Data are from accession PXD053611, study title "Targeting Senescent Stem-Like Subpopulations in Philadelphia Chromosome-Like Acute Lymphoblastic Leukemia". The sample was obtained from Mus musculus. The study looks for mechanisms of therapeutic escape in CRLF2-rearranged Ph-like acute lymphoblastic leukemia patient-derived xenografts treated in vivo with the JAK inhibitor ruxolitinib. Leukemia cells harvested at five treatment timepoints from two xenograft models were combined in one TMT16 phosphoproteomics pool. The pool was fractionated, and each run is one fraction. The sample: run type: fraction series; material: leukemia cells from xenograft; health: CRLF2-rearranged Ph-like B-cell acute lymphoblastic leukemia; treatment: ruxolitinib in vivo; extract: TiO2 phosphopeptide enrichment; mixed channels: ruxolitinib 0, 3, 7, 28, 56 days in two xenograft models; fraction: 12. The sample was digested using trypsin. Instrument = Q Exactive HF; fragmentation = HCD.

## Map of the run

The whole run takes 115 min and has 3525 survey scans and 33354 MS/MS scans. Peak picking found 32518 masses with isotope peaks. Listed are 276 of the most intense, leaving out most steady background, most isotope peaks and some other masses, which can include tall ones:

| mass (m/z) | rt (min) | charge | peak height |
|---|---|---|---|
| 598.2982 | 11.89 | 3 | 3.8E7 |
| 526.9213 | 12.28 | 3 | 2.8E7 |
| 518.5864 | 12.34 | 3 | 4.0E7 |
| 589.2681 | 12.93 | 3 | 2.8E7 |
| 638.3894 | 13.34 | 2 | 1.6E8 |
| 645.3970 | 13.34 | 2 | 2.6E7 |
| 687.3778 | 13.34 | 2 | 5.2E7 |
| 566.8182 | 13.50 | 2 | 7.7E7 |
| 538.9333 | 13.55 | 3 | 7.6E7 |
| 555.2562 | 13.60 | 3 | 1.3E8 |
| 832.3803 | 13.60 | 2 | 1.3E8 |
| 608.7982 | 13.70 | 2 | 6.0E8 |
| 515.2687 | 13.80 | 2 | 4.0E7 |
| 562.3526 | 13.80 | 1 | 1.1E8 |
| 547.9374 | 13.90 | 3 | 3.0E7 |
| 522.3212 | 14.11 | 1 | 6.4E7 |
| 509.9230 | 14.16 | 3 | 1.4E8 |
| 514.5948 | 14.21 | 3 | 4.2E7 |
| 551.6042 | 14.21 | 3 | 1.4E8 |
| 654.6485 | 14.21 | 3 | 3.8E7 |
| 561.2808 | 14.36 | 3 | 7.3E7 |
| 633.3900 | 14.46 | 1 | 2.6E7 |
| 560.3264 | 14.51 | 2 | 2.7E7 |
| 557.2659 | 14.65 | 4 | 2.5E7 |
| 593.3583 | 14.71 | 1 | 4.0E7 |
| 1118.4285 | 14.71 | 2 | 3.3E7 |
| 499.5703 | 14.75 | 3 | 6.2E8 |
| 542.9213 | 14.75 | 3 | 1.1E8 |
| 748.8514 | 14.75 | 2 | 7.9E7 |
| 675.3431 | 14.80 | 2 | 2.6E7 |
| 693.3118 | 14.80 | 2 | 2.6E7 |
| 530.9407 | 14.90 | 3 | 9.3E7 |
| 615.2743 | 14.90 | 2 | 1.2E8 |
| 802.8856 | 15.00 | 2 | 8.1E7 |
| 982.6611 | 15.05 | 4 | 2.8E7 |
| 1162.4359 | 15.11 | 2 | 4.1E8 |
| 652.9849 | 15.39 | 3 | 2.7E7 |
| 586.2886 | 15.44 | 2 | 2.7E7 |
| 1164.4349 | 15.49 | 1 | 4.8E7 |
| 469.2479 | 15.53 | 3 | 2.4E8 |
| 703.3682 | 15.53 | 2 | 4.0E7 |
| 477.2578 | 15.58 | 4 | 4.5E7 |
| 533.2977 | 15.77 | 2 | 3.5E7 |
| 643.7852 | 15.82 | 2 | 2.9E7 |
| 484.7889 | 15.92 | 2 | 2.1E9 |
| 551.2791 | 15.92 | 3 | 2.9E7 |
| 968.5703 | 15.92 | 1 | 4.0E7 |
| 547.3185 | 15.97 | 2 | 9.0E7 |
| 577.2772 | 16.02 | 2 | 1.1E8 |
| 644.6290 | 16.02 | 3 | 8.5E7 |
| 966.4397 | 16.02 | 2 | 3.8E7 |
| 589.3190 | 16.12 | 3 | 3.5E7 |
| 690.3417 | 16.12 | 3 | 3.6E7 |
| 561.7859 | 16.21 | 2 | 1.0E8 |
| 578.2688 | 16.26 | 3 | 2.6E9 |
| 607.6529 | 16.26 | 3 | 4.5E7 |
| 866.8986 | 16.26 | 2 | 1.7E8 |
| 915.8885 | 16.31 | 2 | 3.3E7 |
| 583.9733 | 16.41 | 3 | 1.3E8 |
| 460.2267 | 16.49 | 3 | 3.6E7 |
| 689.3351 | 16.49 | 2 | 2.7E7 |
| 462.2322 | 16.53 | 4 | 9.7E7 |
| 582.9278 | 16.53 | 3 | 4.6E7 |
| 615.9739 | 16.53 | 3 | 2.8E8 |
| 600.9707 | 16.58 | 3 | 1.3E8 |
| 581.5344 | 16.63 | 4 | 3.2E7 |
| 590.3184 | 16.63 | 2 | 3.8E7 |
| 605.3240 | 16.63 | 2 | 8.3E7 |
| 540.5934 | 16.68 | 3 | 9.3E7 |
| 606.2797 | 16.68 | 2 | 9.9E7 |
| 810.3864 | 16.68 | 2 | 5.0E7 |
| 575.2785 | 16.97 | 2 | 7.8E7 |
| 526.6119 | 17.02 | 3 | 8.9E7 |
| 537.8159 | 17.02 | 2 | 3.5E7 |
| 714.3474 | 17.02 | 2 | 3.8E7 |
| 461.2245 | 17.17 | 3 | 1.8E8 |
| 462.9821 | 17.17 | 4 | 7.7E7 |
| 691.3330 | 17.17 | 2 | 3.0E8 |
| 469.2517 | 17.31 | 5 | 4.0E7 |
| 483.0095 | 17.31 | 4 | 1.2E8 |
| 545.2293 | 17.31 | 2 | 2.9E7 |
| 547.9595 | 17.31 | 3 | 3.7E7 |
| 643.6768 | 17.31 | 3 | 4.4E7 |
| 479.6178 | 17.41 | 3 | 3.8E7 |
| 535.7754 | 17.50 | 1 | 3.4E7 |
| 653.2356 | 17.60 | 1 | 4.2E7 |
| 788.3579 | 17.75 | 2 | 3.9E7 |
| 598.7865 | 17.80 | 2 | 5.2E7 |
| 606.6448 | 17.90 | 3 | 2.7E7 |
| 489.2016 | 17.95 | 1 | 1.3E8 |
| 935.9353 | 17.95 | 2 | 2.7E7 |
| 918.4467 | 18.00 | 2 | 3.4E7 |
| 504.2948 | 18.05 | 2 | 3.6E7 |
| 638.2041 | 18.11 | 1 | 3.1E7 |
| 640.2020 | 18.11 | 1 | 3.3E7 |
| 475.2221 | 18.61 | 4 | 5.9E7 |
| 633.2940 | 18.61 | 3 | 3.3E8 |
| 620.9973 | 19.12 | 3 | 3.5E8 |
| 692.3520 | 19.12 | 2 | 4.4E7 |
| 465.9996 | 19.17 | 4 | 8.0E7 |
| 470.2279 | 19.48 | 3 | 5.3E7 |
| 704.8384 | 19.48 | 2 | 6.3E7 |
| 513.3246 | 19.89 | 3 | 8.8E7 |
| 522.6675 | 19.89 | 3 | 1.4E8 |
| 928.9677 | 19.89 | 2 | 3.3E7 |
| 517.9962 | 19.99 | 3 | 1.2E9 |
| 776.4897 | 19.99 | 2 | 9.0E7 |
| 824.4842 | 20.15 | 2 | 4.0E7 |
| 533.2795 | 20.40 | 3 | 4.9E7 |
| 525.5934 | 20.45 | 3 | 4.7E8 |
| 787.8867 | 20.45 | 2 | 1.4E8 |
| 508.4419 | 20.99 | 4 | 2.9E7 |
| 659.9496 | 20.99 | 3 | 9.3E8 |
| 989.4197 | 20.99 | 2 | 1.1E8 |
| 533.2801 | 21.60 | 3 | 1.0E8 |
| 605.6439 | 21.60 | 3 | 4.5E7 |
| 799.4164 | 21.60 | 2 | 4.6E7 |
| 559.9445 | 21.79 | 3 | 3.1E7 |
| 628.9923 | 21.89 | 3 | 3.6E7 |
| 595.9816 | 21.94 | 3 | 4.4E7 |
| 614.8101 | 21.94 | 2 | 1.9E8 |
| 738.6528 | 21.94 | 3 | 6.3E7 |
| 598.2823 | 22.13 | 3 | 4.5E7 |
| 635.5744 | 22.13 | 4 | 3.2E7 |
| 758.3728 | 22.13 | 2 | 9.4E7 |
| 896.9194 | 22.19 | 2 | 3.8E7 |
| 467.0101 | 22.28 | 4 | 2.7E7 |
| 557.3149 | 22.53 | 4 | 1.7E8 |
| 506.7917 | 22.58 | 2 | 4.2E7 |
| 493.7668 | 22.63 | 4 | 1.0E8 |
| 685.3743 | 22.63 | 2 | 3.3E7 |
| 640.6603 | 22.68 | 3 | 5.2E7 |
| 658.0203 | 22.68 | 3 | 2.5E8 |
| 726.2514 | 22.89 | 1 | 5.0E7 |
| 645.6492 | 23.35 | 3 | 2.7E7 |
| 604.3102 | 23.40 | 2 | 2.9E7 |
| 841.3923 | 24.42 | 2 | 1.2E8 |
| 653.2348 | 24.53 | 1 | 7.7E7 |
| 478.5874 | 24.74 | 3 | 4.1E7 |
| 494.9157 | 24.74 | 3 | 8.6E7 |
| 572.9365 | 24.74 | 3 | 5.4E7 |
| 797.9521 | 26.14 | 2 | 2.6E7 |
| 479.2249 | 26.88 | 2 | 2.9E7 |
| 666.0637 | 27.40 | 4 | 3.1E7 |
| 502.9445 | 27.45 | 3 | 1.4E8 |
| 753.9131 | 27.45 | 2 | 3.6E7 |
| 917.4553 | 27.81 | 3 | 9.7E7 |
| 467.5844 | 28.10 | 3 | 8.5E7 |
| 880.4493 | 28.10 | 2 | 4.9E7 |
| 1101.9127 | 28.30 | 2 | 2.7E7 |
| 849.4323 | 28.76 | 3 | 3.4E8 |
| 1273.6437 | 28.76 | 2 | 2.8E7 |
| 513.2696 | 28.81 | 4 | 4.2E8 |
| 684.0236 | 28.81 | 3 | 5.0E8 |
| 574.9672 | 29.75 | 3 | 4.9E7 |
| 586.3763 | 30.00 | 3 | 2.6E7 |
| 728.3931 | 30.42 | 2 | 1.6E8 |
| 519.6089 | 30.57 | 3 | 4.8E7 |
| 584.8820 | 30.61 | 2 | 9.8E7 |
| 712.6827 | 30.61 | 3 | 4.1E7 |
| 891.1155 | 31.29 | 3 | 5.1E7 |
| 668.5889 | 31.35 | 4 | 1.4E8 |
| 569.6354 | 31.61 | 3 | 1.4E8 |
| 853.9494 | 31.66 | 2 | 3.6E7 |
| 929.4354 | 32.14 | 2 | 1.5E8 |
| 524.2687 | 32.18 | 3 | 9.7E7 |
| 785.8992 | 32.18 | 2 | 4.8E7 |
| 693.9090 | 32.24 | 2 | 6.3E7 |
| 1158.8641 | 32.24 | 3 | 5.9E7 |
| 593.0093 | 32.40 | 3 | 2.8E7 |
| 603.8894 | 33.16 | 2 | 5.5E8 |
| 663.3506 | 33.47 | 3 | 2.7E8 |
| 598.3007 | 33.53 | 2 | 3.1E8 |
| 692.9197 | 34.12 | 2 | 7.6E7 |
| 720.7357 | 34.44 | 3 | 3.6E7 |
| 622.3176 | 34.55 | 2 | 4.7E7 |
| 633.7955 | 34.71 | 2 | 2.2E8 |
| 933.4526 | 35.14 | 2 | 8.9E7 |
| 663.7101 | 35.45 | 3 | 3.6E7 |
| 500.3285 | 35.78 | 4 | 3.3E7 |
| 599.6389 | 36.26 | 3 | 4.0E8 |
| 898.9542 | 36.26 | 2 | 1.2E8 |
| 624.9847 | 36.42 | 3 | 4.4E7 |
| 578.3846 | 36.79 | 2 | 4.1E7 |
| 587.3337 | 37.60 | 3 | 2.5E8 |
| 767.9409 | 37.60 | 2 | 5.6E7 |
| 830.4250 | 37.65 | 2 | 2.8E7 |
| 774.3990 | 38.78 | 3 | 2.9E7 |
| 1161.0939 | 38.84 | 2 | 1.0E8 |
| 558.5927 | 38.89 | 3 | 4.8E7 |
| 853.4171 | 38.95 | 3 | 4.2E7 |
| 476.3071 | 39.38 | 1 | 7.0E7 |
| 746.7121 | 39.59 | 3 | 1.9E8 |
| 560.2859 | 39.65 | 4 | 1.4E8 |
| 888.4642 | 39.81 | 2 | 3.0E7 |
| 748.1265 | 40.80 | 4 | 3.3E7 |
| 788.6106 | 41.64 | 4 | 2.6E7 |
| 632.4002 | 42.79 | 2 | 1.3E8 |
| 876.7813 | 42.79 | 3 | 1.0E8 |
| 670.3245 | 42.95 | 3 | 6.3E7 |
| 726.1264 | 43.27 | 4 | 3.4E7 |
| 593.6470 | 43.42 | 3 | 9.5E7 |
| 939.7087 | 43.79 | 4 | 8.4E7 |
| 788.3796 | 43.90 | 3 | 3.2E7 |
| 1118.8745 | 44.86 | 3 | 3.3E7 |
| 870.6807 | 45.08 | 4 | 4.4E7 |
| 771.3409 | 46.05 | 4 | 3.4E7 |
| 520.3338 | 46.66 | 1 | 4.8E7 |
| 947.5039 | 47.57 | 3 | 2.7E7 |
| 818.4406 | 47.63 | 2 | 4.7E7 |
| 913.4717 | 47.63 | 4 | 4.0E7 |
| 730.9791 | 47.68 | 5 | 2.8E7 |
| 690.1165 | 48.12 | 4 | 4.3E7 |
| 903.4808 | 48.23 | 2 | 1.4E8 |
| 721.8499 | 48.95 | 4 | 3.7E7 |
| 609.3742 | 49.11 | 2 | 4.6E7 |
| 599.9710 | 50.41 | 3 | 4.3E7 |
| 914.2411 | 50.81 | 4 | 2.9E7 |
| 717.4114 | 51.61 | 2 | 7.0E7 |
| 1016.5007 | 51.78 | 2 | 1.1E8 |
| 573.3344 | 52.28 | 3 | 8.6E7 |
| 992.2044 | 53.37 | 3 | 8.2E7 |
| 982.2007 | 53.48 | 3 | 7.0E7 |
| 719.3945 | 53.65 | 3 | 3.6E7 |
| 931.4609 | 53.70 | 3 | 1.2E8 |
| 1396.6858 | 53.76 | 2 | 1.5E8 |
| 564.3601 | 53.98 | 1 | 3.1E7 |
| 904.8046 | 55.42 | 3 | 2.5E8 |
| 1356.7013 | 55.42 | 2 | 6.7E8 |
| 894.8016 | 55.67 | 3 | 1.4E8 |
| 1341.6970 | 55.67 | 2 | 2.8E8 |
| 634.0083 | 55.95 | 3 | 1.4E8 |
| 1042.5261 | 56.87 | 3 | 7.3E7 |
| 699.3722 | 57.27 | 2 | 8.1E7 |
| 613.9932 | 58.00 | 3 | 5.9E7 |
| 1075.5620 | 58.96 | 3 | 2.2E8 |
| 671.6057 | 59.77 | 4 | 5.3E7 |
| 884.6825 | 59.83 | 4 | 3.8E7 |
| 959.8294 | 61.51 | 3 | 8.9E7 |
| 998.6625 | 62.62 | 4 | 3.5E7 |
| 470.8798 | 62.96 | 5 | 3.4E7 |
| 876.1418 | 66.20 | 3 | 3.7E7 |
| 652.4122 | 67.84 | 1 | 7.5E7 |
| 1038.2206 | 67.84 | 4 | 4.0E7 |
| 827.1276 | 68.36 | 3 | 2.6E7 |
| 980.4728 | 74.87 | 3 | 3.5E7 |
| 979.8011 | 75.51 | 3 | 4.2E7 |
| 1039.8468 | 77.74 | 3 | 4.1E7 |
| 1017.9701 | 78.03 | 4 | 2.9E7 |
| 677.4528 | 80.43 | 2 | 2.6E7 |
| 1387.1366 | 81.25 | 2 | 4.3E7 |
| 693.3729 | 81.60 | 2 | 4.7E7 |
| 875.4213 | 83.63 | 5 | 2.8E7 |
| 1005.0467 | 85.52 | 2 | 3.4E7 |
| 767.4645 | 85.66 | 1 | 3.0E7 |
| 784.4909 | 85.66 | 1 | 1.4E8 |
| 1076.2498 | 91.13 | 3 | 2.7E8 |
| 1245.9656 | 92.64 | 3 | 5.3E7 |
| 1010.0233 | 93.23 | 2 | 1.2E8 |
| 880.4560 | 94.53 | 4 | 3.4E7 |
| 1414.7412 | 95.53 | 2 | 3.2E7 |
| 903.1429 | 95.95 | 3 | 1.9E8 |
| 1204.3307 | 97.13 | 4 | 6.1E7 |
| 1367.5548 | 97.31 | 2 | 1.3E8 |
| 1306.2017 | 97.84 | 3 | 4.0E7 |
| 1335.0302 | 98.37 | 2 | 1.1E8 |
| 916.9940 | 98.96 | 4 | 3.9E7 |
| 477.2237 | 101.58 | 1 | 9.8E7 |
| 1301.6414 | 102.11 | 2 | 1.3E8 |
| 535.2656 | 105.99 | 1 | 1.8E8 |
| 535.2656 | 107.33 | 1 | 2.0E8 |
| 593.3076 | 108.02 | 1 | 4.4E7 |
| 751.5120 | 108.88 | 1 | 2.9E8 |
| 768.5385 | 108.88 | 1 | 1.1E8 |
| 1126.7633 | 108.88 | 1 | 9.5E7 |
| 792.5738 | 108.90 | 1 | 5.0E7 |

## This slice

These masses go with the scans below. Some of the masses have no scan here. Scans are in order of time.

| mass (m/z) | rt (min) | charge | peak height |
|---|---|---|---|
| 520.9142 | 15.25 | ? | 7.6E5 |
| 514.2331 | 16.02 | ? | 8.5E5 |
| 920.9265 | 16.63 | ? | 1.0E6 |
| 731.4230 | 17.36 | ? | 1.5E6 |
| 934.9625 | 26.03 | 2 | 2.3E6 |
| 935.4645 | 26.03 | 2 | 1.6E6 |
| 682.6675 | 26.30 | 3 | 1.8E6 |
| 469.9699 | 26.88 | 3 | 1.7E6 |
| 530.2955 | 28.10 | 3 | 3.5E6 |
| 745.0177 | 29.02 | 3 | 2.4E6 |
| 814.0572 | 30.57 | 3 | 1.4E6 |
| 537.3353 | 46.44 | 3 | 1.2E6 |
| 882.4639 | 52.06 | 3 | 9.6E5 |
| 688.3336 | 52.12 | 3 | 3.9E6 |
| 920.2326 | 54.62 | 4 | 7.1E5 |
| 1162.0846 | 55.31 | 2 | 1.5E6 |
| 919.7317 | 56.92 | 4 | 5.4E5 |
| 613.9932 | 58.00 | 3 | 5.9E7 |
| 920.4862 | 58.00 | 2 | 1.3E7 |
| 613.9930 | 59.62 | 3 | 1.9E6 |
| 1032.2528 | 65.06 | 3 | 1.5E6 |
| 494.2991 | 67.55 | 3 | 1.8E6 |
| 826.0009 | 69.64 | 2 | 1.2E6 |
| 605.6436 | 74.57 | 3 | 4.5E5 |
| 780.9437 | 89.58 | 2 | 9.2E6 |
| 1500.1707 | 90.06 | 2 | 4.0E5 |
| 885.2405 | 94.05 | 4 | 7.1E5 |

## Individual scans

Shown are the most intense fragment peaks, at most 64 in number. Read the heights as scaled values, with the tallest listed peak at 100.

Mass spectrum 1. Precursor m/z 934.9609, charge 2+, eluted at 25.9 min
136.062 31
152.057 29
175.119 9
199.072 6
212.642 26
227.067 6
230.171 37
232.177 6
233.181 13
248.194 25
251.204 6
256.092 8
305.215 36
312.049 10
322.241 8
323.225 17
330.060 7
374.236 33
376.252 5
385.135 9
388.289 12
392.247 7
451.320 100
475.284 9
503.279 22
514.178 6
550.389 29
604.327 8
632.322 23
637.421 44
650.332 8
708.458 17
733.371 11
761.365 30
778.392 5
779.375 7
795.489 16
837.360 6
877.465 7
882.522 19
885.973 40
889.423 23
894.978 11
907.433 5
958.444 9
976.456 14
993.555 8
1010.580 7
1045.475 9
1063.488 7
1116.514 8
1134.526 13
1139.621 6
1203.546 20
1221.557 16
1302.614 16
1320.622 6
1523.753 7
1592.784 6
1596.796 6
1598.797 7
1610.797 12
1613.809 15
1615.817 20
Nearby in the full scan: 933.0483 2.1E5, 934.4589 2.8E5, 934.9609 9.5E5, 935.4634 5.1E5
Peak identities:
mz,ion
451.320,y1
550.389,y2
637.421,y3
708.458,y4
795.489,y5
882.522,y6
1010.580,y7
1139.621,y8
993.555,y7-NH3
503.279,b2-H3PO4
632.322,b3-H3PO4
761.365,b4-H3PO4
889.423,b5-H3PO4
976.456,b6-H3PO4
1063.488,b7-H3PO4
1134.526,b8-H3PO4
1221.557,b9-H3PO4
1320.622,b10-H3PO4
885.973,prec-H3PO4^2+
305.215,intact tag
Sequence: (+304.21)-S(+79.97)EEEQSSASVK(+304.21), probability 99%

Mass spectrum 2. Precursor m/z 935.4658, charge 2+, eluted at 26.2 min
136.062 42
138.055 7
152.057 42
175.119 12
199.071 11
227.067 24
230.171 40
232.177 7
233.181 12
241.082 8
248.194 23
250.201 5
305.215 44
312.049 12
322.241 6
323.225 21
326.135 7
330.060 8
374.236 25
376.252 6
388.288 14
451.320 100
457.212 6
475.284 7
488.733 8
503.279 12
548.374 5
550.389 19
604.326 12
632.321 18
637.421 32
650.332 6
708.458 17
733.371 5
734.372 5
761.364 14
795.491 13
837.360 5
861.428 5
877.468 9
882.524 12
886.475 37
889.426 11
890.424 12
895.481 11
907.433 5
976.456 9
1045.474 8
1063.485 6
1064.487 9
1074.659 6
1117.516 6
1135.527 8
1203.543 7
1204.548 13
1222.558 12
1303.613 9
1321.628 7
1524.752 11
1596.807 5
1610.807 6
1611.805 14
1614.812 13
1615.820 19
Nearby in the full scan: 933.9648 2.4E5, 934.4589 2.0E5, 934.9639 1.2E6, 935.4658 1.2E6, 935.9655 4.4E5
Peak identities:
mz,ion
451.320,y1
550.389,y2
637.421,y3
708.458,y4
795.491,y5
882.524,y6
503.279,b2-H3PO4
632.321,b3-H3PO4
761.364,b4-H3PO4
889.426,b5-H3PO4
976.456,b6-H3PO4
1063.485,b7-H3PO4
305.215,intact tag
890.424,b5-H3PO4 isotope
1064.487,b7-H3PO4 isotope
Sequence: (+304.21)-S(+79.97)EEEQSSASVK(+304.21) selected as M+1, probability 95%

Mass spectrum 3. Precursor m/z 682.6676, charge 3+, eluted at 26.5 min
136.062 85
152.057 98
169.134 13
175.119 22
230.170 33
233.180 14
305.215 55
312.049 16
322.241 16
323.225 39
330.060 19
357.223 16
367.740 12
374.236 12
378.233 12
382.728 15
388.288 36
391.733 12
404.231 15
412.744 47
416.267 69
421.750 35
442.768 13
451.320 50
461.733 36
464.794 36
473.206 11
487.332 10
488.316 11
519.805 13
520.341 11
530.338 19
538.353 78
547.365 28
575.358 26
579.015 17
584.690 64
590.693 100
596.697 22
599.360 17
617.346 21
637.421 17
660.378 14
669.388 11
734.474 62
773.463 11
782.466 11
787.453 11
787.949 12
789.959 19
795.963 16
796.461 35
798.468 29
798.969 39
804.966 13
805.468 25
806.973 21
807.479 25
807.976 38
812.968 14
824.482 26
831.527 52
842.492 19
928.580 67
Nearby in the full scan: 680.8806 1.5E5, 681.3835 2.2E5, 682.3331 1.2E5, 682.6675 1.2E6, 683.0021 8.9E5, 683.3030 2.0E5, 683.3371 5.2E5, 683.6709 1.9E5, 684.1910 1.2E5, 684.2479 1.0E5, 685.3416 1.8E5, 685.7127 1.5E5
Peak identities:
mz,ion
451.320,y1
538.353,y2
637.421,y3
734.474,y4
367.740,y4^2+
831.527,y5
416.267,y5^2+
928.580,y6
464.794,y6^2+
520.341,y2-H2O
530.338,b2-H3PO4
305.215,intact tag
Sequence: (+304.21)-S(+79.97)RS(+79.97)RS(+79.97)PPPVSK(+304.21), probability 50%; else something else, probability 50%

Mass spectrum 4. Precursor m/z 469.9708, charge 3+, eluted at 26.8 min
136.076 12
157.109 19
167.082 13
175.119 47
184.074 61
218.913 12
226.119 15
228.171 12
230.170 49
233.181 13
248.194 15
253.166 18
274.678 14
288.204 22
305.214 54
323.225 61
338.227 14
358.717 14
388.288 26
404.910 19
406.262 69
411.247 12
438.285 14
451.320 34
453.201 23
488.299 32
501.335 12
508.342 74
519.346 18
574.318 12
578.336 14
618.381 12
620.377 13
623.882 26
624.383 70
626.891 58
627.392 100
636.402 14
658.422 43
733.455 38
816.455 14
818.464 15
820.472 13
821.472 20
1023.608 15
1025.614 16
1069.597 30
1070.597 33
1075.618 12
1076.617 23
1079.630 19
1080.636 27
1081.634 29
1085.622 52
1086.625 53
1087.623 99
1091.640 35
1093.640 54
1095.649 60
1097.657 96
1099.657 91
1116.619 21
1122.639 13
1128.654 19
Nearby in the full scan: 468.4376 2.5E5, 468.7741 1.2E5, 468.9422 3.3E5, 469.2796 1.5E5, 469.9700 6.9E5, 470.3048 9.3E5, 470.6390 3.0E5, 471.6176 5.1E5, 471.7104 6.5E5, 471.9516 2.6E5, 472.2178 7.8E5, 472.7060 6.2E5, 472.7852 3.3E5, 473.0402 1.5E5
Peak identities:
mz,ion
451.320,y1
508.342,y2
636.402,y3
733.455,y4
406.262,b1
519.346,b2
338.227,b3^2+
358.717,y4-NH3^2+
501.335,b2-H2O
658.422,b3-NH3
305.214,intact tag
Sequence: (+304.21)-TLRPQGK(+304.21), probability 99%

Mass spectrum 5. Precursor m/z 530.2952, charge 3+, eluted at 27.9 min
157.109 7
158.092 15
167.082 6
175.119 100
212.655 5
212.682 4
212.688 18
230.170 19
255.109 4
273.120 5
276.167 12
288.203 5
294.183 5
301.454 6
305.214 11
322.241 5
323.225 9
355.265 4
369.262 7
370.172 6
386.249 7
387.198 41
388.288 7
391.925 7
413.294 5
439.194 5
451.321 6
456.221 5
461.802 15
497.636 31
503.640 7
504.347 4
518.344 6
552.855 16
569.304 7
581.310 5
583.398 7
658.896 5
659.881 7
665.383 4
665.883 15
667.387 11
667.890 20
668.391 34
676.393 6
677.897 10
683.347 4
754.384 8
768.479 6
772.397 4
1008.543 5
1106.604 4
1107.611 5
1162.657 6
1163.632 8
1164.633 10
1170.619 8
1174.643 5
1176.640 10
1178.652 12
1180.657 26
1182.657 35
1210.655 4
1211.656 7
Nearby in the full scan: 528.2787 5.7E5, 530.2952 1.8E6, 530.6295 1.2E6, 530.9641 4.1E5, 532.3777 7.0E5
Peak identities:
mz,ion
175.119,y1
387.198,y3
369.262,b1^2+
461.802,b3^2+
518.344,b4^2+
157.109,y1-H2O
158.092,y1-NH3
273.120,y2-NH3
370.172,y3-NH3
456.221,y4-H3PO4
569.304,y5-H3PO4
683.347,y6-H3PO4
754.384,y7-H3PO4
552.855,b5-H3PO4^2+
658.896,b7-H3PO4^2+
497.636,prec-H3PO4^3+
305.214,intact tag
Sequence: (+304.21)-K(+304.21)ANLS(+79.97)PDR, probability 99%

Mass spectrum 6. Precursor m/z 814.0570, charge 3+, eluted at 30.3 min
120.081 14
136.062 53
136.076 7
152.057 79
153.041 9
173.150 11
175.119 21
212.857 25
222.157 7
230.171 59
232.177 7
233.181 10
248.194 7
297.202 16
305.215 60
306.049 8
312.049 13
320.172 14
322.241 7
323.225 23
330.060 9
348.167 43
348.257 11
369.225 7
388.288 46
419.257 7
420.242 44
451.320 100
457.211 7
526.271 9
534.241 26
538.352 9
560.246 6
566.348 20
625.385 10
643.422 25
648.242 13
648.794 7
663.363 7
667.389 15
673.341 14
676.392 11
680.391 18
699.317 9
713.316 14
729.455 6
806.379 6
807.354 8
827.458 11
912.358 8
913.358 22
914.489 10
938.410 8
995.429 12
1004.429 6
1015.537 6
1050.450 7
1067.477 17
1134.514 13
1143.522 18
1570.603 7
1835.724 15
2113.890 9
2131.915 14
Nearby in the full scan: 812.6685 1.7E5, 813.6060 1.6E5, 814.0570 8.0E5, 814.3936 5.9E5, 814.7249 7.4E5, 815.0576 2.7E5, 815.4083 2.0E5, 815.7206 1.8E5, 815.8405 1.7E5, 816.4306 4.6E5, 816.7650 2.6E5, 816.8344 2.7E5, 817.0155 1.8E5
Peak identities:
mz,ion
451.320,y1
566.348,y2
680.391,y3
827.458,y4
914.489,y5
1015.537,y6
420.242,b1
1067.477,b6
534.241,b6^2+
648.794,b8^2+
713.316,b9^2+
807.354,b11^2+
995.429,b14^2+
663.363,y3-NH3
806.379,b4-NH3
1050.450,b6-NH3
120.081,imm F
305.215,intact tag
Sequence: (+304.21)-DC(+57.02)SREDTQETSFNDK(+304.21), probability 99%

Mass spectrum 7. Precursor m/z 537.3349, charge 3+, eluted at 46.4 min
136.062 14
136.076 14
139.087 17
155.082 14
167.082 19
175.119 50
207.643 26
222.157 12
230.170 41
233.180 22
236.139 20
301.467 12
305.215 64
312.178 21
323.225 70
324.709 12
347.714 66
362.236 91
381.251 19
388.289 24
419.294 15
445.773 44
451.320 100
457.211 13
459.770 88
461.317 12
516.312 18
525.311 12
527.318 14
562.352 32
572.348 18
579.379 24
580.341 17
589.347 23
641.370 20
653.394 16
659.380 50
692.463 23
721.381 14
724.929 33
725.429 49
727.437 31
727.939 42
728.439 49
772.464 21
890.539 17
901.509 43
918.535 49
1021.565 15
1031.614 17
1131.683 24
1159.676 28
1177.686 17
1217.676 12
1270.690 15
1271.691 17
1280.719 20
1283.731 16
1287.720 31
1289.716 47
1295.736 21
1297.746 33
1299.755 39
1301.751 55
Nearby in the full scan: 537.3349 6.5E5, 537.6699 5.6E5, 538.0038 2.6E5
Peak identities:
mz,ion
451.320,y1
579.379,y2
692.463,y3
461.317,b1
918.535,b5
459.770,b5^2+
1031.614,b6
516.312,b6^2+
1159.676,b7
580.341,b7^2+
562.352,y2-NH3
572.348,b2-NH3
659.380,b3-NH3
772.464,b4-NH3
901.509,b5-NH3
890.539,a5
1131.683,a7
305.215,intact tag
Sequence: (+304.21)-RQSLELQK(+304.21), probability 90%

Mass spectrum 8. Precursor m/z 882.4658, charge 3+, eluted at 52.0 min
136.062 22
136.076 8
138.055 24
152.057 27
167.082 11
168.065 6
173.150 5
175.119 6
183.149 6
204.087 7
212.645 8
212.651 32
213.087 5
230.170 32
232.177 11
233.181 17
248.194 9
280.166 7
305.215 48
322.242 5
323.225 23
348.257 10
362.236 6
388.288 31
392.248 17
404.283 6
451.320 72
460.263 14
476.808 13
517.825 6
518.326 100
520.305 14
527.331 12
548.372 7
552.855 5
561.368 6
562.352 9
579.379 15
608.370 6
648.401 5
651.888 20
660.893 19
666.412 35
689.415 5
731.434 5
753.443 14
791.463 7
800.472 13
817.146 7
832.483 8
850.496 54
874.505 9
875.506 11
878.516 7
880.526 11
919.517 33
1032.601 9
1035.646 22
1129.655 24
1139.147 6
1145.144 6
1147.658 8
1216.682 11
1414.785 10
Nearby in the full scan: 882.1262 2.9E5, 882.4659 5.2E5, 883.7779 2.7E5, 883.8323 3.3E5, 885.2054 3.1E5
Peak identities:
mz,ion
451.320,y1
579.379,y2
666.412,y3
753.443,y4
850.496,y5
392.248,b1
520.305,b2
476.808,b3^2+
561.368,y2-H2O
562.352,y2-NH3
648.401,y3-H2O
832.483,y5-H2O
919.517,y6-H3PO4
460.263,y6-H3PO4^2+
1032.601,y7-H3PO4
1129.655,y8-H3PO4
1216.682,y9-H3PO4
1414.785,y11-H3PO4
1035.646,b4-H3PO4
518.326,b4-H3PO4^2+
660.893,b7-H3PO4^2+
305.215,intact tag
Sequence: (+304.21)-SQK(+304.21)T(+79.97)PTSPLS(+79.97)PSSQK(+304.21), probability 95%

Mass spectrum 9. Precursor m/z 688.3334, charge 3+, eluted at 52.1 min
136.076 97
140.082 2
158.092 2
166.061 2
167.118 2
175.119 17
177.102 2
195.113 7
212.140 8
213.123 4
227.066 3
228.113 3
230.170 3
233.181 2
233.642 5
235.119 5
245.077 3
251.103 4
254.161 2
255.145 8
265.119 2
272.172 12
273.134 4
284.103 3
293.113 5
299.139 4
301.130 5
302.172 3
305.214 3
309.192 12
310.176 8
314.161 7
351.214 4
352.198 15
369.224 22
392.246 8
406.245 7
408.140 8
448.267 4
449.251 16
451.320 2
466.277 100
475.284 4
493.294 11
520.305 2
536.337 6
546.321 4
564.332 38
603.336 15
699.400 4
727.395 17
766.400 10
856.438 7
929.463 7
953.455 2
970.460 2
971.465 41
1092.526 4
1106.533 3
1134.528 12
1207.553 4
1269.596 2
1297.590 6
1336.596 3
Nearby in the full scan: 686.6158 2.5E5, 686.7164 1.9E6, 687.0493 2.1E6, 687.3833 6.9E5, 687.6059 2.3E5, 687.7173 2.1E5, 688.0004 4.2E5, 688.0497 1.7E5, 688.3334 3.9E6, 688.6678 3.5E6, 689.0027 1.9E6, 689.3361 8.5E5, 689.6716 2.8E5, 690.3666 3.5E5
Peak identities:
mz,ion
175.119,y1
272.172,y2
369.224,y3
466.277,y4
233.642,y4^2+
603.336,y5
302.172,y5^2+
766.400,y6
929.463,y7
1092.526,y8
1207.553,y9
1336.596,y10
392.246,b1
493.294,b2
564.332,b3
727.395,b4
856.438,b5
971.465,b6
1134.528,b7
1297.590,b8
158.092,y1-NH3
254.161,y2-H2O
255.145,y2-NH3
351.214,y3-H2O
352.198,y3-NH3
448.267,y4-H2O
449.251,y4-NH3
475.284,b2-H2O
546.321,b3-H2O
953.455,b6-H2O
536.337,a3
699.400,a4
1106.533,a7
1269.596,a8
167.118,int(PP-CO)
195.113,int(PP)
227.066,int(ED-H2O)
235.119,int(HP)
245.077,int(ED)
265.119,int(YE-CO)
273.134,int(YH-CO)
293.113,int(YE)
301.130,int(YH)
408.140,int(YED)
136.076,imm Y
305.214,intact tag
Sequence: (+304.21)-STAYEDYYYHPPPR, probability 99%

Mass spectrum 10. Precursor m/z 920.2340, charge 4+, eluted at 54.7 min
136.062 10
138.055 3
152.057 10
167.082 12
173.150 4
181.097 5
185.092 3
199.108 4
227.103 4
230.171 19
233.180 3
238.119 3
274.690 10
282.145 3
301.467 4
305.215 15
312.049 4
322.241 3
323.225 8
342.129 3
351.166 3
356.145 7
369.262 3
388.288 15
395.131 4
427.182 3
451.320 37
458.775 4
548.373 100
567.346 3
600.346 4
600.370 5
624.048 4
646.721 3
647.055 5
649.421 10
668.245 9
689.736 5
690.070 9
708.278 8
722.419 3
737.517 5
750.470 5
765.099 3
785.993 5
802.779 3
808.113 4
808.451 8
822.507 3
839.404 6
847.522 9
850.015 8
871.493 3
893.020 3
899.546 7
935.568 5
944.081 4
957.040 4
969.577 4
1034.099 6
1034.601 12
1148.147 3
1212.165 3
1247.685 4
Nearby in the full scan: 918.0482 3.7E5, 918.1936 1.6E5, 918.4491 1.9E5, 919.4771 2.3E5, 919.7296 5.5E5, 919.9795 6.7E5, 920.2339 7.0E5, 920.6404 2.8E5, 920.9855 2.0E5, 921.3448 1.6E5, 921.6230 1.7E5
Peak identities:
mz,ion
451.320,y1
548.373,y2
274.690,y2^2+
649.421,y3
750.470,y4
847.522,y5
737.517,b1
369.262,b1^2+
850.015,b7^2+
899.546,b8^2+
458.775,y6-H3PO4^2+
969.577,b10-H3PO4^2+
1034.099,b11-H3PO4^2+
167.082,int(SP-H2O)
181.097,int(PT-H2O)
185.092,int(SP)
199.108,int(PT)
227.103,int(EP)
356.145,int(EPE)
427.182,int(PEEA)
305.215,intact tag
1034.601,b11-H3PO4^2+ isotope
Sequence: (+304.21)-K(+304.21)SSPK(+304.21)EEVAS(+79.97)EPEEAAS(+79.97)PTTPK(+304.21) selected as M+2, probability 95%

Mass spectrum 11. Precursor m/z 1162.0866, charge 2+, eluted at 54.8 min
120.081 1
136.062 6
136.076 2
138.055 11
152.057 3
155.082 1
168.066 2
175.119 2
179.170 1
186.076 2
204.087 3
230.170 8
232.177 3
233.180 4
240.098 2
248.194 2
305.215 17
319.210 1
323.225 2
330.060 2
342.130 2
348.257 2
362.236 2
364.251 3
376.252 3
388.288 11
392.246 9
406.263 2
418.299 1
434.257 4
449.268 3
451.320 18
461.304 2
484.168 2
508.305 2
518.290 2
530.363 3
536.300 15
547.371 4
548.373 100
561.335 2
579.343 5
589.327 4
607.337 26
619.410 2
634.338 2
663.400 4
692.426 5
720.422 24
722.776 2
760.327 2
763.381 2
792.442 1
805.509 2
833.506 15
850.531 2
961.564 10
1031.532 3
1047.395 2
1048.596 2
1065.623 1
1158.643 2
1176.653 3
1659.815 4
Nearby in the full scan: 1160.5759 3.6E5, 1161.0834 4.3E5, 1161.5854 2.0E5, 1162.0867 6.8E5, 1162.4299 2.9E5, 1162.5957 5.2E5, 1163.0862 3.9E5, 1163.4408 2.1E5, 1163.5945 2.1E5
Peak identities:
mz,ion
451.320,y1
548.373,y2
663.400,y3
792.442,y4
392.246,b1
449.268,b2
536.300,b3
607.337,b4
720.422,b5
833.506,b6
961.564,b7
1048.596,b8
1176.653,b9
530.363,y2-H2O
518.290,b3-H2O
589.327,b4-H2O
1158.643,b9-H2O
364.251,a1
508.305,a3
579.343,a4
692.426,a5
805.509,a6
342.130,int(EDP)
305.215,intact tag
Sequence: (+304.21)-SGSALLQSQSS(+79.97)TEDPK(+304.21), probability 45%; else (+304.21)-SGSALLQSQS(+79.97)STEDPK(+304.21), probability 35%; else (+304.21)-SGSALLQSQSST(+79.97)EDPK(+304.21), probability 15%
The doubt is over which residue is modified.

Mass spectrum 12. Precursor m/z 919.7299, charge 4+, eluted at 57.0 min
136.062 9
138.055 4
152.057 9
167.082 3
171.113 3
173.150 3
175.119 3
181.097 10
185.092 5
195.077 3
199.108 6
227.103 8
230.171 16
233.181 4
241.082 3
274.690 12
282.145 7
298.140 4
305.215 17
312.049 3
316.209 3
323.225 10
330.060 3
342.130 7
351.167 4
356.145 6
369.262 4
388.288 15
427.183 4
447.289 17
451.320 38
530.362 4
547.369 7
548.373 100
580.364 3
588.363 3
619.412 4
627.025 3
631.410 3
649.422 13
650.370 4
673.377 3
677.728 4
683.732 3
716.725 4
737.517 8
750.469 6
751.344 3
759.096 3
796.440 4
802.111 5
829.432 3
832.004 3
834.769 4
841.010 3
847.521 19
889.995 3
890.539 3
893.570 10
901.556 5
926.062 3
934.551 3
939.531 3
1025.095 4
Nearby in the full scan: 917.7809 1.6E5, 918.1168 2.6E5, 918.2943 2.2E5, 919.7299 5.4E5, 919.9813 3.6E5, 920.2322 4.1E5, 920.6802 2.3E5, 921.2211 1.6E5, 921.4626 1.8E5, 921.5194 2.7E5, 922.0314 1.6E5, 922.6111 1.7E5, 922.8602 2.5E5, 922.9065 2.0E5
Peak identities:
mz,ion
451.320,y1
548.373,y2
274.690,y2^2+
649.422,y3
750.469,y4
847.521,y5
934.551,y6
737.517,b1
369.262,b1^2+
889.995,b7^2+
939.531,b8^2+
650.370,b9^3+
530.362,y2-H2O
631.410,y3-H2O
316.209,y3-H2O^2+
893.570,b3-H3PO4
447.289,b3-H3PO4^2+
841.010,b7-H3PO4^2+
890.539,b8-H3PO4^2+
926.062,b9-H3PO4^2+
167.082,int(SP-H2O)
171.113,int(VA)
181.097,int(PT-H2O)
185.092,int(SP)
199.108,int(PT)
227.103,int(EP)
356.145,int(EPE)
427.183,int(PEEA)
305.215,intact tag
Sequence: (+304.21)-K(+304.21)SS(+79.97)PK(+304.21)EEVAS(+79.97)EPEEAASPTTPK(+304.21), probability 60%; else (+304.21)-K(+304.21)SS(+79.97)PK(+304.21)EEVASEPEEAAS(+79.97)PTTPK(+304.21), probability 25%; else (+304.21)-K(+304.21)S(+79.97)SPK(+304.21)EEVAS(+79.97)EPEEAASPTTPK(+304.21), probability 5%
The doubt is over which residue is modified.

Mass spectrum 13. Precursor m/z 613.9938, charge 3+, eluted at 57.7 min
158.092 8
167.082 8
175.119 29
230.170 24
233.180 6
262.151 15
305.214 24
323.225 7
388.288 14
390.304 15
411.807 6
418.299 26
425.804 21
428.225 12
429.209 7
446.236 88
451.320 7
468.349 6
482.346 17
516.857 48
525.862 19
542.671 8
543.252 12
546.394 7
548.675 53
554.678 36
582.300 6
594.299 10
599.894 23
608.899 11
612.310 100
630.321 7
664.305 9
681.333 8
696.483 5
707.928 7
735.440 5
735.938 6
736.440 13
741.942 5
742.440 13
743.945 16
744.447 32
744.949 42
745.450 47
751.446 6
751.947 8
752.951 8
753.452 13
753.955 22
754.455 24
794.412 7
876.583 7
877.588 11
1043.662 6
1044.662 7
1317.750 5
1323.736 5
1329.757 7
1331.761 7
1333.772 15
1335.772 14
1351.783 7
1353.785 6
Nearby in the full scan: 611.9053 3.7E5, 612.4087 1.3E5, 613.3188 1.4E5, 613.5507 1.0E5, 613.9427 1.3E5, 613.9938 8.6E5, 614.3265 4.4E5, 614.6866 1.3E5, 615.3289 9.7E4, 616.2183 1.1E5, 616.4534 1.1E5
Peak identities:
mz,ion
175.119,y1
262.151,y2
446.236,y4
418.299,b1
425.804,b2^2+
482.346,b3^2+
158.092,y1-NH3
428.225,y4-H2O
429.209,y4-NH3
612.310,y6-H3PO4
516.857,b4-H3PO4^2+
390.304,a1
305.214,intact tag
Sequence: (+304.21)-LK(+304.21)LS(+79.97)PS(+79.97)PSSR, probability 99%

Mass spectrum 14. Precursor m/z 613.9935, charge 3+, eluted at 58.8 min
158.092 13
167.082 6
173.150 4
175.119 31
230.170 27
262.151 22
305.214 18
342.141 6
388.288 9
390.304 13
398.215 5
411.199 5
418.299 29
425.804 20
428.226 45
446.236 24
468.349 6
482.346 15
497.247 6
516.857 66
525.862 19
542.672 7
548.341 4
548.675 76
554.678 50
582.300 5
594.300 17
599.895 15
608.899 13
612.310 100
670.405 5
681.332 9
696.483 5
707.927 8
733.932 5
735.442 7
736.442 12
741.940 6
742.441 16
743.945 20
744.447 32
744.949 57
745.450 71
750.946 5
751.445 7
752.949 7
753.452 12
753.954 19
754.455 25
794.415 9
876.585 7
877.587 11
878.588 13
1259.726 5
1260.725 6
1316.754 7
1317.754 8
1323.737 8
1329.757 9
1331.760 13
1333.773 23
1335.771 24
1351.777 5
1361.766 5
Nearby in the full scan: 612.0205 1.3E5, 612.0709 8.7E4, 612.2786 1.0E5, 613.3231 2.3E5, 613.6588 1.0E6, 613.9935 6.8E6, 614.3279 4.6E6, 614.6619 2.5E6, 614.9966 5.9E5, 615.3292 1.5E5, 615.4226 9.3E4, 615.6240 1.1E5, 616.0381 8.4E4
Same precursor as scan 13. The peaks in common include scan 13's b1, b2^2+, b3^2+, y1, y2 and y4.
Peak identities:
mz,ion
175.119,y1
262.151,y2
446.236,y4
418.299,b1
425.804,b2^2+
482.346,b3^2+
158.092,y1-NH3
428.226,y4-H2O
612.310,y6-H3PO4
516.857,b4-H3PO4^2+
390.304,a1
305.214,intact tag
Sequence: (+304.21)-LK(+304.21)LS(+79.97)PS(+79.97)PSSR, probability 70%; else (+304.21)-LK(+304.21)LS(+79.97)PSPS(+79.97)SR, probability 25%
The doubt is over which residue is modified.

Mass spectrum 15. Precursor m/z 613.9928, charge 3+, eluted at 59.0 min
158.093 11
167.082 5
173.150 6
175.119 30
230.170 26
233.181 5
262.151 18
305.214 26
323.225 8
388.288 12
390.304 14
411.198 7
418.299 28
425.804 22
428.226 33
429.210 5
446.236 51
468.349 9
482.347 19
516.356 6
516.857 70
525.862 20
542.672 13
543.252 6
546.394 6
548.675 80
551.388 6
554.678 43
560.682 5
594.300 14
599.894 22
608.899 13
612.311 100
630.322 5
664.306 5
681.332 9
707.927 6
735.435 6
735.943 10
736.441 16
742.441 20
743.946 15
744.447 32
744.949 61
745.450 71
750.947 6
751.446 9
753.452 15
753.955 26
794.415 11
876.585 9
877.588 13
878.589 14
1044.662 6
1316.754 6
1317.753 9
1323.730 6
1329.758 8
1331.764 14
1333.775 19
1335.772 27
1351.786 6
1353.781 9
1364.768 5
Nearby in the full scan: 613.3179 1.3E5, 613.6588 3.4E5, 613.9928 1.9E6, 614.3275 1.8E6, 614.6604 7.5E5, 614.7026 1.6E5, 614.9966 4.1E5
The same precursor as scan 13. The peaks in common include that scan's b1, b2^2+, b3^2+, y1, y2 and y4.
Peak identities:
mz,ion
175.119,y1
262.151,y2
446.236,y4
418.299,b1
425.804,b2^2+
482.347,b3^2+
158.093,y1-NH3
428.226,y4-H2O
429.210,y4-NH3
612.311,y6-H3PO4
516.857,b4-H3PO4^2+
390.304,a1
305.214,intact tag
Sequence: (+304.21)-LK(+304.21)LS(+79.97)PS(+79.97)PSSR, probability 95%

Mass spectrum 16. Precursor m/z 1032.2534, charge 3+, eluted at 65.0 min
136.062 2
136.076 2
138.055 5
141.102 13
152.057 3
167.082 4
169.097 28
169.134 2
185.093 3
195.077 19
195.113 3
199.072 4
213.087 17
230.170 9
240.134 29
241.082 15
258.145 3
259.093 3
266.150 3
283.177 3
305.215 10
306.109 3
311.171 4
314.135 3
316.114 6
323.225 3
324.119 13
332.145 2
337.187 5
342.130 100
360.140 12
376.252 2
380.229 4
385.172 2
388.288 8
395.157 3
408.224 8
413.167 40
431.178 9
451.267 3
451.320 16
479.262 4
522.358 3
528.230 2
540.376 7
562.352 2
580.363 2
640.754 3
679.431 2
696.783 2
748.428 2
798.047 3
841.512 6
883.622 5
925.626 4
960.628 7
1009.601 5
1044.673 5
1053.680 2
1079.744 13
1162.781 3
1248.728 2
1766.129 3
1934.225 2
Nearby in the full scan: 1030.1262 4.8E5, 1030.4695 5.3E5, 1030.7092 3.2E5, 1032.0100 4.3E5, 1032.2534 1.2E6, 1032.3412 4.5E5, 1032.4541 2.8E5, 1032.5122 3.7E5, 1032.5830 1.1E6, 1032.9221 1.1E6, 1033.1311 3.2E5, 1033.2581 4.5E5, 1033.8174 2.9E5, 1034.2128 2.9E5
Peak identities:
mz,ion
451.320,y1
883.622,y2
1079.744,y4
540.376,y4^2+
259.093,b2
360.140,b3
431.178,b4
528.230,b5
1162.781,y5-H3PO4
798.047,y6-H3PO4^2+
960.628,y9-H3PO4^2+
1044.673,y11-H3PO4^2+
241.082,b2-H2O
342.130,b3-H2O
413.167,b4-H2O
332.145,a3
141.102,int(AP-CO)
169.097,int(AP)
240.134,int(APA)
266.150,int(PAP)
311.171,int(APAA)
337.187,int(PAAP)
408.224,int(PAAPA)
479.262,int(PAAPAA)
562.352,int(EK(+304.21))
305.215,intact tag
Sequence: (+42.01)-SETAPAAPAAPAPVEK(+304.21)T(+79.97)PVK(+304.21)K(+304.21), probability 99%

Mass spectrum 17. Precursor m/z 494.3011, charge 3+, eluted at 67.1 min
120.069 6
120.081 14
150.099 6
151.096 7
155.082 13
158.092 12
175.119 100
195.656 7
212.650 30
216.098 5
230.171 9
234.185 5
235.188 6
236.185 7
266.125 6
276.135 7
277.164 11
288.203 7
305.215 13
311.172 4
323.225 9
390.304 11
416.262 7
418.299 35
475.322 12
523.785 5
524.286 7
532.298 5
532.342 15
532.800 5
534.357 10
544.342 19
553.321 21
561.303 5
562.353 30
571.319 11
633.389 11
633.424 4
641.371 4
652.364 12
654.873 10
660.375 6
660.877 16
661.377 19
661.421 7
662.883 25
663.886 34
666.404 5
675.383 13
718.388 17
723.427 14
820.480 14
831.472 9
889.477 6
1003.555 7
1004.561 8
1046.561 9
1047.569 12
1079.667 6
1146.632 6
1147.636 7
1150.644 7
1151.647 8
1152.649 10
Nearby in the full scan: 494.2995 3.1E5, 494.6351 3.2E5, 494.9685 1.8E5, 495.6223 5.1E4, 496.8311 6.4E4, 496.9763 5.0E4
Peak identities:
mz,ion
175.119,y1
288.203,y2
416.262,y3
553.321,y4
277.164,y4^2+
666.404,y5
723.427,y6
820.480,y7
418.299,b1
475.322,b2
562.353,b3
661.421,b4
158.092,y1-NH3
523.785,y10-NH3^2+
544.342,b3-H2O
390.304,a1
534.357,a3
633.424,a4
155.082,int(PG)
266.125,int(HQ)
305.215,intact tag
524.286,y10-NH3^2+ isotope
Sequence: (+304.21)-IGSVPGIHQLR, probability 99%

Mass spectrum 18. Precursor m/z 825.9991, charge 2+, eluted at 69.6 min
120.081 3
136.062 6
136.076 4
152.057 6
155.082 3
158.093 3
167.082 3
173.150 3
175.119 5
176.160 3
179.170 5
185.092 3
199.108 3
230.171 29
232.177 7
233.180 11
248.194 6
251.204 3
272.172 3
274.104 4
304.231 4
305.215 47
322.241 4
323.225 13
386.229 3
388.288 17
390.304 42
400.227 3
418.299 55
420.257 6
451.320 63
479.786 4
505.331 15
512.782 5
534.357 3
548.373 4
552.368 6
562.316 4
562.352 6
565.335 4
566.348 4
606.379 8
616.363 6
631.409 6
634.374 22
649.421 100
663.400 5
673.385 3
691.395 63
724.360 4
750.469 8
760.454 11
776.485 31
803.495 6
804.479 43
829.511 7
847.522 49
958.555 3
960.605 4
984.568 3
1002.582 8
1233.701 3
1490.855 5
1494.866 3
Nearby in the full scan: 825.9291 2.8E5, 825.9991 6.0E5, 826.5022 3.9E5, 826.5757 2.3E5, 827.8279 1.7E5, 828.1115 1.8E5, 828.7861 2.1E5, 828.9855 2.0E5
Peak identities:
mz,ion
451.320,y1
552.368,y2
649.421,y3
750.469,y4
847.522,y5
960.605,y6
1233.701,y9
418.299,b1
505.331,b2
634.374,b3
691.395,b4
804.479,b5
1002.582,b7
534.357,y2-H2O
631.409,y3-H2O
829.511,y5-H2O
616.363,b3-H2O
673.385,b4-H2O
984.568,b7-H2O
390.304,a1
606.379,a3
663.400,a4
776.485,a5
199.108,int(PT)
274.104,int(SEG)
305.215,intact tag
Sequence: (+304.21)-ISEGLPTPTK(+304.21), probability 99%

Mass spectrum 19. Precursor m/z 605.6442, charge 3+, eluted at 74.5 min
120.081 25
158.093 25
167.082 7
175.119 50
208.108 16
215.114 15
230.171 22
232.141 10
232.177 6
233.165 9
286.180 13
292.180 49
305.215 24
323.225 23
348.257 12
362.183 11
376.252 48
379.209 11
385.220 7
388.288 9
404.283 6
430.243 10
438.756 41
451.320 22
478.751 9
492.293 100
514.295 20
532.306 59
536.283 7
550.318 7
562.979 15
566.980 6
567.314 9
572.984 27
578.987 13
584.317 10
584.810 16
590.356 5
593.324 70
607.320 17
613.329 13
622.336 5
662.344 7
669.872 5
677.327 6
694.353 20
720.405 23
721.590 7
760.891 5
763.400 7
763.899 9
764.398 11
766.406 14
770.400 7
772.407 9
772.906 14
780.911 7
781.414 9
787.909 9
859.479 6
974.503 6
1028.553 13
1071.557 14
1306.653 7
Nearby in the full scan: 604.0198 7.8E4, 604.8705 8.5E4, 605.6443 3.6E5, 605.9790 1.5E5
Peak identities:
mz,ion
175.119,y1
232.141,y2
379.209,y3
492.293,y4
607.320,y5
720.405,y6
438.756,y7^2+
593.324,y10^2+
376.252,b1
158.093,y1-NH3
215.114,y2-NH3
362.183,y3-NH3
859.479,y7-NH3
430.243,y7-NH3^2+
974.503,y8-NH3
1071.557,y9-NH3
536.283,y9-NH3^2+
584.317,y10-H2O^2+
584.810,y10-NH3^2+
532.306,b3-H3PO4
613.329,b9-H3PO4^2+
669.872,b10-H3PO4^2+
348.257,a1
572.984,prec-H3PO4^3+
385.220,int(DRI)
694.353,int(PPDRID)
120.081,imm F
305.215,intact tag
Sequence: (+304.21)-ASS(+79.97)PPDRIDIFGR, probability 95%; else (+304.21)-AS(+79.97)SPPDRIDIFGR, probability 5%
The doubt is over which residue is modified.

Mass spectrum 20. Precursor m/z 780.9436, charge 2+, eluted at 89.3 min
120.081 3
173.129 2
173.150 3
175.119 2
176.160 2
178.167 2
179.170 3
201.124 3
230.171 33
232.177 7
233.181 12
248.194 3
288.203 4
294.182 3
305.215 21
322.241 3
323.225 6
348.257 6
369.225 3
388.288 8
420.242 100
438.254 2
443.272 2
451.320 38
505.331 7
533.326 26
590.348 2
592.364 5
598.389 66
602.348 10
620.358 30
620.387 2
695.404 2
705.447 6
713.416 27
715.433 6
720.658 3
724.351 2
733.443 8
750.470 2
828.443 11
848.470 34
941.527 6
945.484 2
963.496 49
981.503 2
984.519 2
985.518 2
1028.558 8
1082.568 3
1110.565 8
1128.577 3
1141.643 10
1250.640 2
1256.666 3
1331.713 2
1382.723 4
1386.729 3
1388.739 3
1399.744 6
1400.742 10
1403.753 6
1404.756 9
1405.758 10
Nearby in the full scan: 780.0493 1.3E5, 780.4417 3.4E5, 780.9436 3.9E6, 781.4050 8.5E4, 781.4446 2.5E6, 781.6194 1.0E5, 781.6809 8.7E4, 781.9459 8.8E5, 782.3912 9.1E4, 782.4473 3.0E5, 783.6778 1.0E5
Peak identities:
mz,ion
451.320,y1
598.389,y2
713.416,y3
828.443,y4
941.527,y5
1028.558,y6
1141.643,y7
420.242,b1
533.326,b2
620.358,b3
733.443,b4
848.470,b5
963.496,b6
1110.565,b7
695.404,y3-H2O
602.348,b3-H2O
715.433,b4-H2O
945.484,b6-H2O
505.331,a2
592.364,a3
705.447,a4
1082.568,a7
173.129,int(IS-CO)
201.124,int(IS)
120.081,imm F
305.215,intact tag
Sequence: (+304.21)-DISIN(+0.98)DFK(+304.21), probability 70%; else (+304.21)-DSIIN(+0.98)DFK(+304.21), probability 5%; else something else, probability 25%
The order of two neighbouring residues is in doubt.

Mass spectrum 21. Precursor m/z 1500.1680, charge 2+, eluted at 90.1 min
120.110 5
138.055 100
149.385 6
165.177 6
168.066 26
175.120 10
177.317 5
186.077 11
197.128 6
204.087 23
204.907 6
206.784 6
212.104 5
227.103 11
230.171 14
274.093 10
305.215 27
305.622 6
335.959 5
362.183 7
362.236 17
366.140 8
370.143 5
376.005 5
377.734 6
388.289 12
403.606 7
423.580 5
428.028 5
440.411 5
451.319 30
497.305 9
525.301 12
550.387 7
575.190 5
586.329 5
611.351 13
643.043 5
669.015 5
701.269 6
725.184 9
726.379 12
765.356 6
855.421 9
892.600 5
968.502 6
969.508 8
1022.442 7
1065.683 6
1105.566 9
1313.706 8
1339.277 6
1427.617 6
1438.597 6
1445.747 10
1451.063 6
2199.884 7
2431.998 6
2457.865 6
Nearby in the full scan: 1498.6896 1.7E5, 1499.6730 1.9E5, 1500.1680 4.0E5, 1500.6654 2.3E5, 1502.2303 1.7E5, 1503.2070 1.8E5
Peak identities:
mz,ion
451.319,y1
611.351,y2
726.379,y3
855.421,y4
968.502,y5
1105.566,y6
362.236,b1
525.301,b2
497.305,a2
305.215,intact tag
969.508,y5 isotope
Sequence: (+304.21)-GYTS(+79.97)EDDTWEPEVHLEDC(+57.02)K(+304.21) selected as M+1, probability 50%; else (+304.21)-GYT(+79.97)SEDDTWEPEVHLEDC(+57.02)K(+304.21) selected as M+1, probability 25%; else (+304.21)-GYTSEDDT(+79.97)WEPEVHLEDC(+57.02)K(+304.21) selected as M+1, probability 10%; else something else, probability 15%
The doubt is over which residue is modified.

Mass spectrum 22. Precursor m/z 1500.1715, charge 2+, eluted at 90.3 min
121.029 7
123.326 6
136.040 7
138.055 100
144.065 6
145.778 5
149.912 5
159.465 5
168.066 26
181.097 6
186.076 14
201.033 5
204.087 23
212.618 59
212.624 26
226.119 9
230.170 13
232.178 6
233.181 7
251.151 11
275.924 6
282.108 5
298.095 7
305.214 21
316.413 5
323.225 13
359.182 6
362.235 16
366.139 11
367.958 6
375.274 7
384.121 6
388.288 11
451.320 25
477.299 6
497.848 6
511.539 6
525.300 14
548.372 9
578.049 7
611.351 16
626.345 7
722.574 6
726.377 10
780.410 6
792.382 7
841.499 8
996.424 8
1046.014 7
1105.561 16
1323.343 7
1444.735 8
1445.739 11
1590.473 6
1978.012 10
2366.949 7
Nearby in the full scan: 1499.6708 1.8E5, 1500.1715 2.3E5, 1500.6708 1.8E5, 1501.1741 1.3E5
Peak identities:
mz,ion
451.320,y1
611.351,y2
726.377,y3
1105.561,y6
362.235,b1
525.300,b2
626.345,b3
305.214,intact tag
Sequence: (+304.21)-GYTS(+79.97)EDDTWEPEVHLEDC(+57.02)K(+304.21) selected as M+1, probability 75%; else (+304.21)-GYTSEDDT(+79.97)WEPEVHLEDC(+57.02)K(+304.21) selected as M+1, probability 15%
The doubt is over which residue is modified.

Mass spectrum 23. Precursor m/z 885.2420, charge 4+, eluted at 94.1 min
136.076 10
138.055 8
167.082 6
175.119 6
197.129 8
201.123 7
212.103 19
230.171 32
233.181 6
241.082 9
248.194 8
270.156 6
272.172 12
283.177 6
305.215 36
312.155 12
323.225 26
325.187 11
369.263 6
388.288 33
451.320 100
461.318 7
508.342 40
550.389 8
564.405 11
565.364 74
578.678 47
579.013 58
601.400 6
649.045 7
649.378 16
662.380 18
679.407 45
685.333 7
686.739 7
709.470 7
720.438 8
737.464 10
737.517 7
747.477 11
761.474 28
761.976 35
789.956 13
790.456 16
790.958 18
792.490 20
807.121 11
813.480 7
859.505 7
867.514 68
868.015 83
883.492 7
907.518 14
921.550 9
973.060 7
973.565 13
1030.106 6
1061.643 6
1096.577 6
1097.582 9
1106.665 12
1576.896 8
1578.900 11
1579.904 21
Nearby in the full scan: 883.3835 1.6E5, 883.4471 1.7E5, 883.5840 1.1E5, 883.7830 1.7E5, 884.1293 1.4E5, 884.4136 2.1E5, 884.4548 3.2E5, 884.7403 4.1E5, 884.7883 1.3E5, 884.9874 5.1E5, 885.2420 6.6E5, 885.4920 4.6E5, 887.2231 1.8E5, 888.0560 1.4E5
Peak identities:
mz,ion
451.320,y1
508.342,y2
565.364,y3
679.407,y4
792.490,y5
907.518,y6
461.318,b1
737.464,b3
921.550,b5
761.474,b8^2+
867.514,b10^2+
578.678,b10^3+
973.060,b12^2+
649.045,b12^3+
686.739,b13^3+
662.380,y4-NH3
720.438,b3-NH3
709.470,a3
212.103,int(PN)
325.187,int(PNL)
601.400,int(PAK(+304.21))
813.480,int(PAK(+304.21)PD)
136.076,imm Y
305.215,intact tag
579.013,b10^3+ isotope
649.378,b12^3+ isotope
761.976,b8^2+ isotope
868.015,b10^2+ isotope
973.565,b12^2+ isotope
Sequence: (+304.21)-RYLPSPAK(+304.21)PDPNLYNT(+79.97)LDLNGGK(+304.21) selected as M+2, probability 60%; else (+304.21)-RYLPSPAK(+304.21)PDPNLY(+79.97)NTLDLNGGK(+304.21) selected as M+2, probability 25%; else something else, probability 15%
The doubt is over which residue is modified.

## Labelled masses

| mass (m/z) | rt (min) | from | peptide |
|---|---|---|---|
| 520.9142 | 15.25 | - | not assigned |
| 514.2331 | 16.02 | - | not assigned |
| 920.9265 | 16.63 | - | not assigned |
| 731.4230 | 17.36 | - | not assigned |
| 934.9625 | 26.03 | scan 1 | (+304.21)-S(+79.97)EEEQSSASVK(+304.21) |
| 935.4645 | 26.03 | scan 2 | (+304.21)-S(+79.97)EEEQSSASVK(+304.21) selected as M+1 |
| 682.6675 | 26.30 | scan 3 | (+304.21)-S(+79.97)RS(+79.97)RS(+79.97)PPPVSK(+304.21) (only a guess) |
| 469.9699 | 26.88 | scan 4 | (+304.21)-TLRPQGK(+304.21) |
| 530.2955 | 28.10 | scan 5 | (+304.21)-K(+304.21)ANLS(+79.97)PDR |
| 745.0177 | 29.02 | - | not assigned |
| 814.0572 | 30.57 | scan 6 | (+304.21)-DC(+57.02)SREDTQETSFNDK(+304.21) |
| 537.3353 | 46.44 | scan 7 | (+304.21)-RQSLELQK(+304.21) |
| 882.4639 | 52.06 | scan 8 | (+304.21)-SQK(+304.21)T(+79.97)PTSPLS(+79.97)PSSQK(+304.21) |
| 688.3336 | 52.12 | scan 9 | (+304.21)-STAYEDYYYHPPPR |
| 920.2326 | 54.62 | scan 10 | (+304.21)-K(+304.21)SSPK(+304.21)EEVAS(+79.97)EPEEAAS(+79.97)PTTPK(+304.21) selected as M+2 |
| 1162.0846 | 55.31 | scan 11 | (+304.21)-SGSALLQSQSS(+79.97)TEDPK(+304.21) (site uncertain) |
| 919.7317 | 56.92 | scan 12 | (+304.21)-K(+304.21)SS(+79.97)PK(+304.21)EEVAS(+79.97)EPEEAASPTTPK(+304.21) (site uncertain) |
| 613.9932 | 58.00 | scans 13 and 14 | (+304.21)-LK(+304.21)LS(+79.97)PS(+79.97)PSSR |
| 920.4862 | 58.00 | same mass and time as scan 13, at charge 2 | (+304.21)-LK(+304.21)LS(+79.97)PS(+79.97)PSSR |
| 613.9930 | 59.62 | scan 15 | (+304.21)-LK(+304.21)LS(+79.97)PS(+79.97)PSSR |
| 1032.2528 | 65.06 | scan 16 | (+42.01)-SETAPAAPAAPAPVEK(+304.21)T(+79.97)PVK(+304.21)K(+304.21) |
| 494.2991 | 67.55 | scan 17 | (+304.21)-IGSVPGIHQLR |
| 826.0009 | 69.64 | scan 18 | (+304.21)-ISEGLPTPTK(+304.21) |
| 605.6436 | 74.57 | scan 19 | (+304.21)-ASS(+79.97)PPDRIDIFGR (site uncertain) |
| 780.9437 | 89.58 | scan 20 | (+304.21)-DISIN(+0.98)DFK(+304.21) (uncertain) |
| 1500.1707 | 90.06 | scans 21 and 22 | (+304.21)-GYTS(+79.97)EDDTWEPEVHLEDC(+57.02)K(+304.21) selected as M+1 (site uncertain) |
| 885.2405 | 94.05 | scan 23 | (+304.21)-RYLPSPAK(+304.21)PDPNLYNT(+79.97)LDLNGGK(+304.21) selected as M+2 (site uncertain) |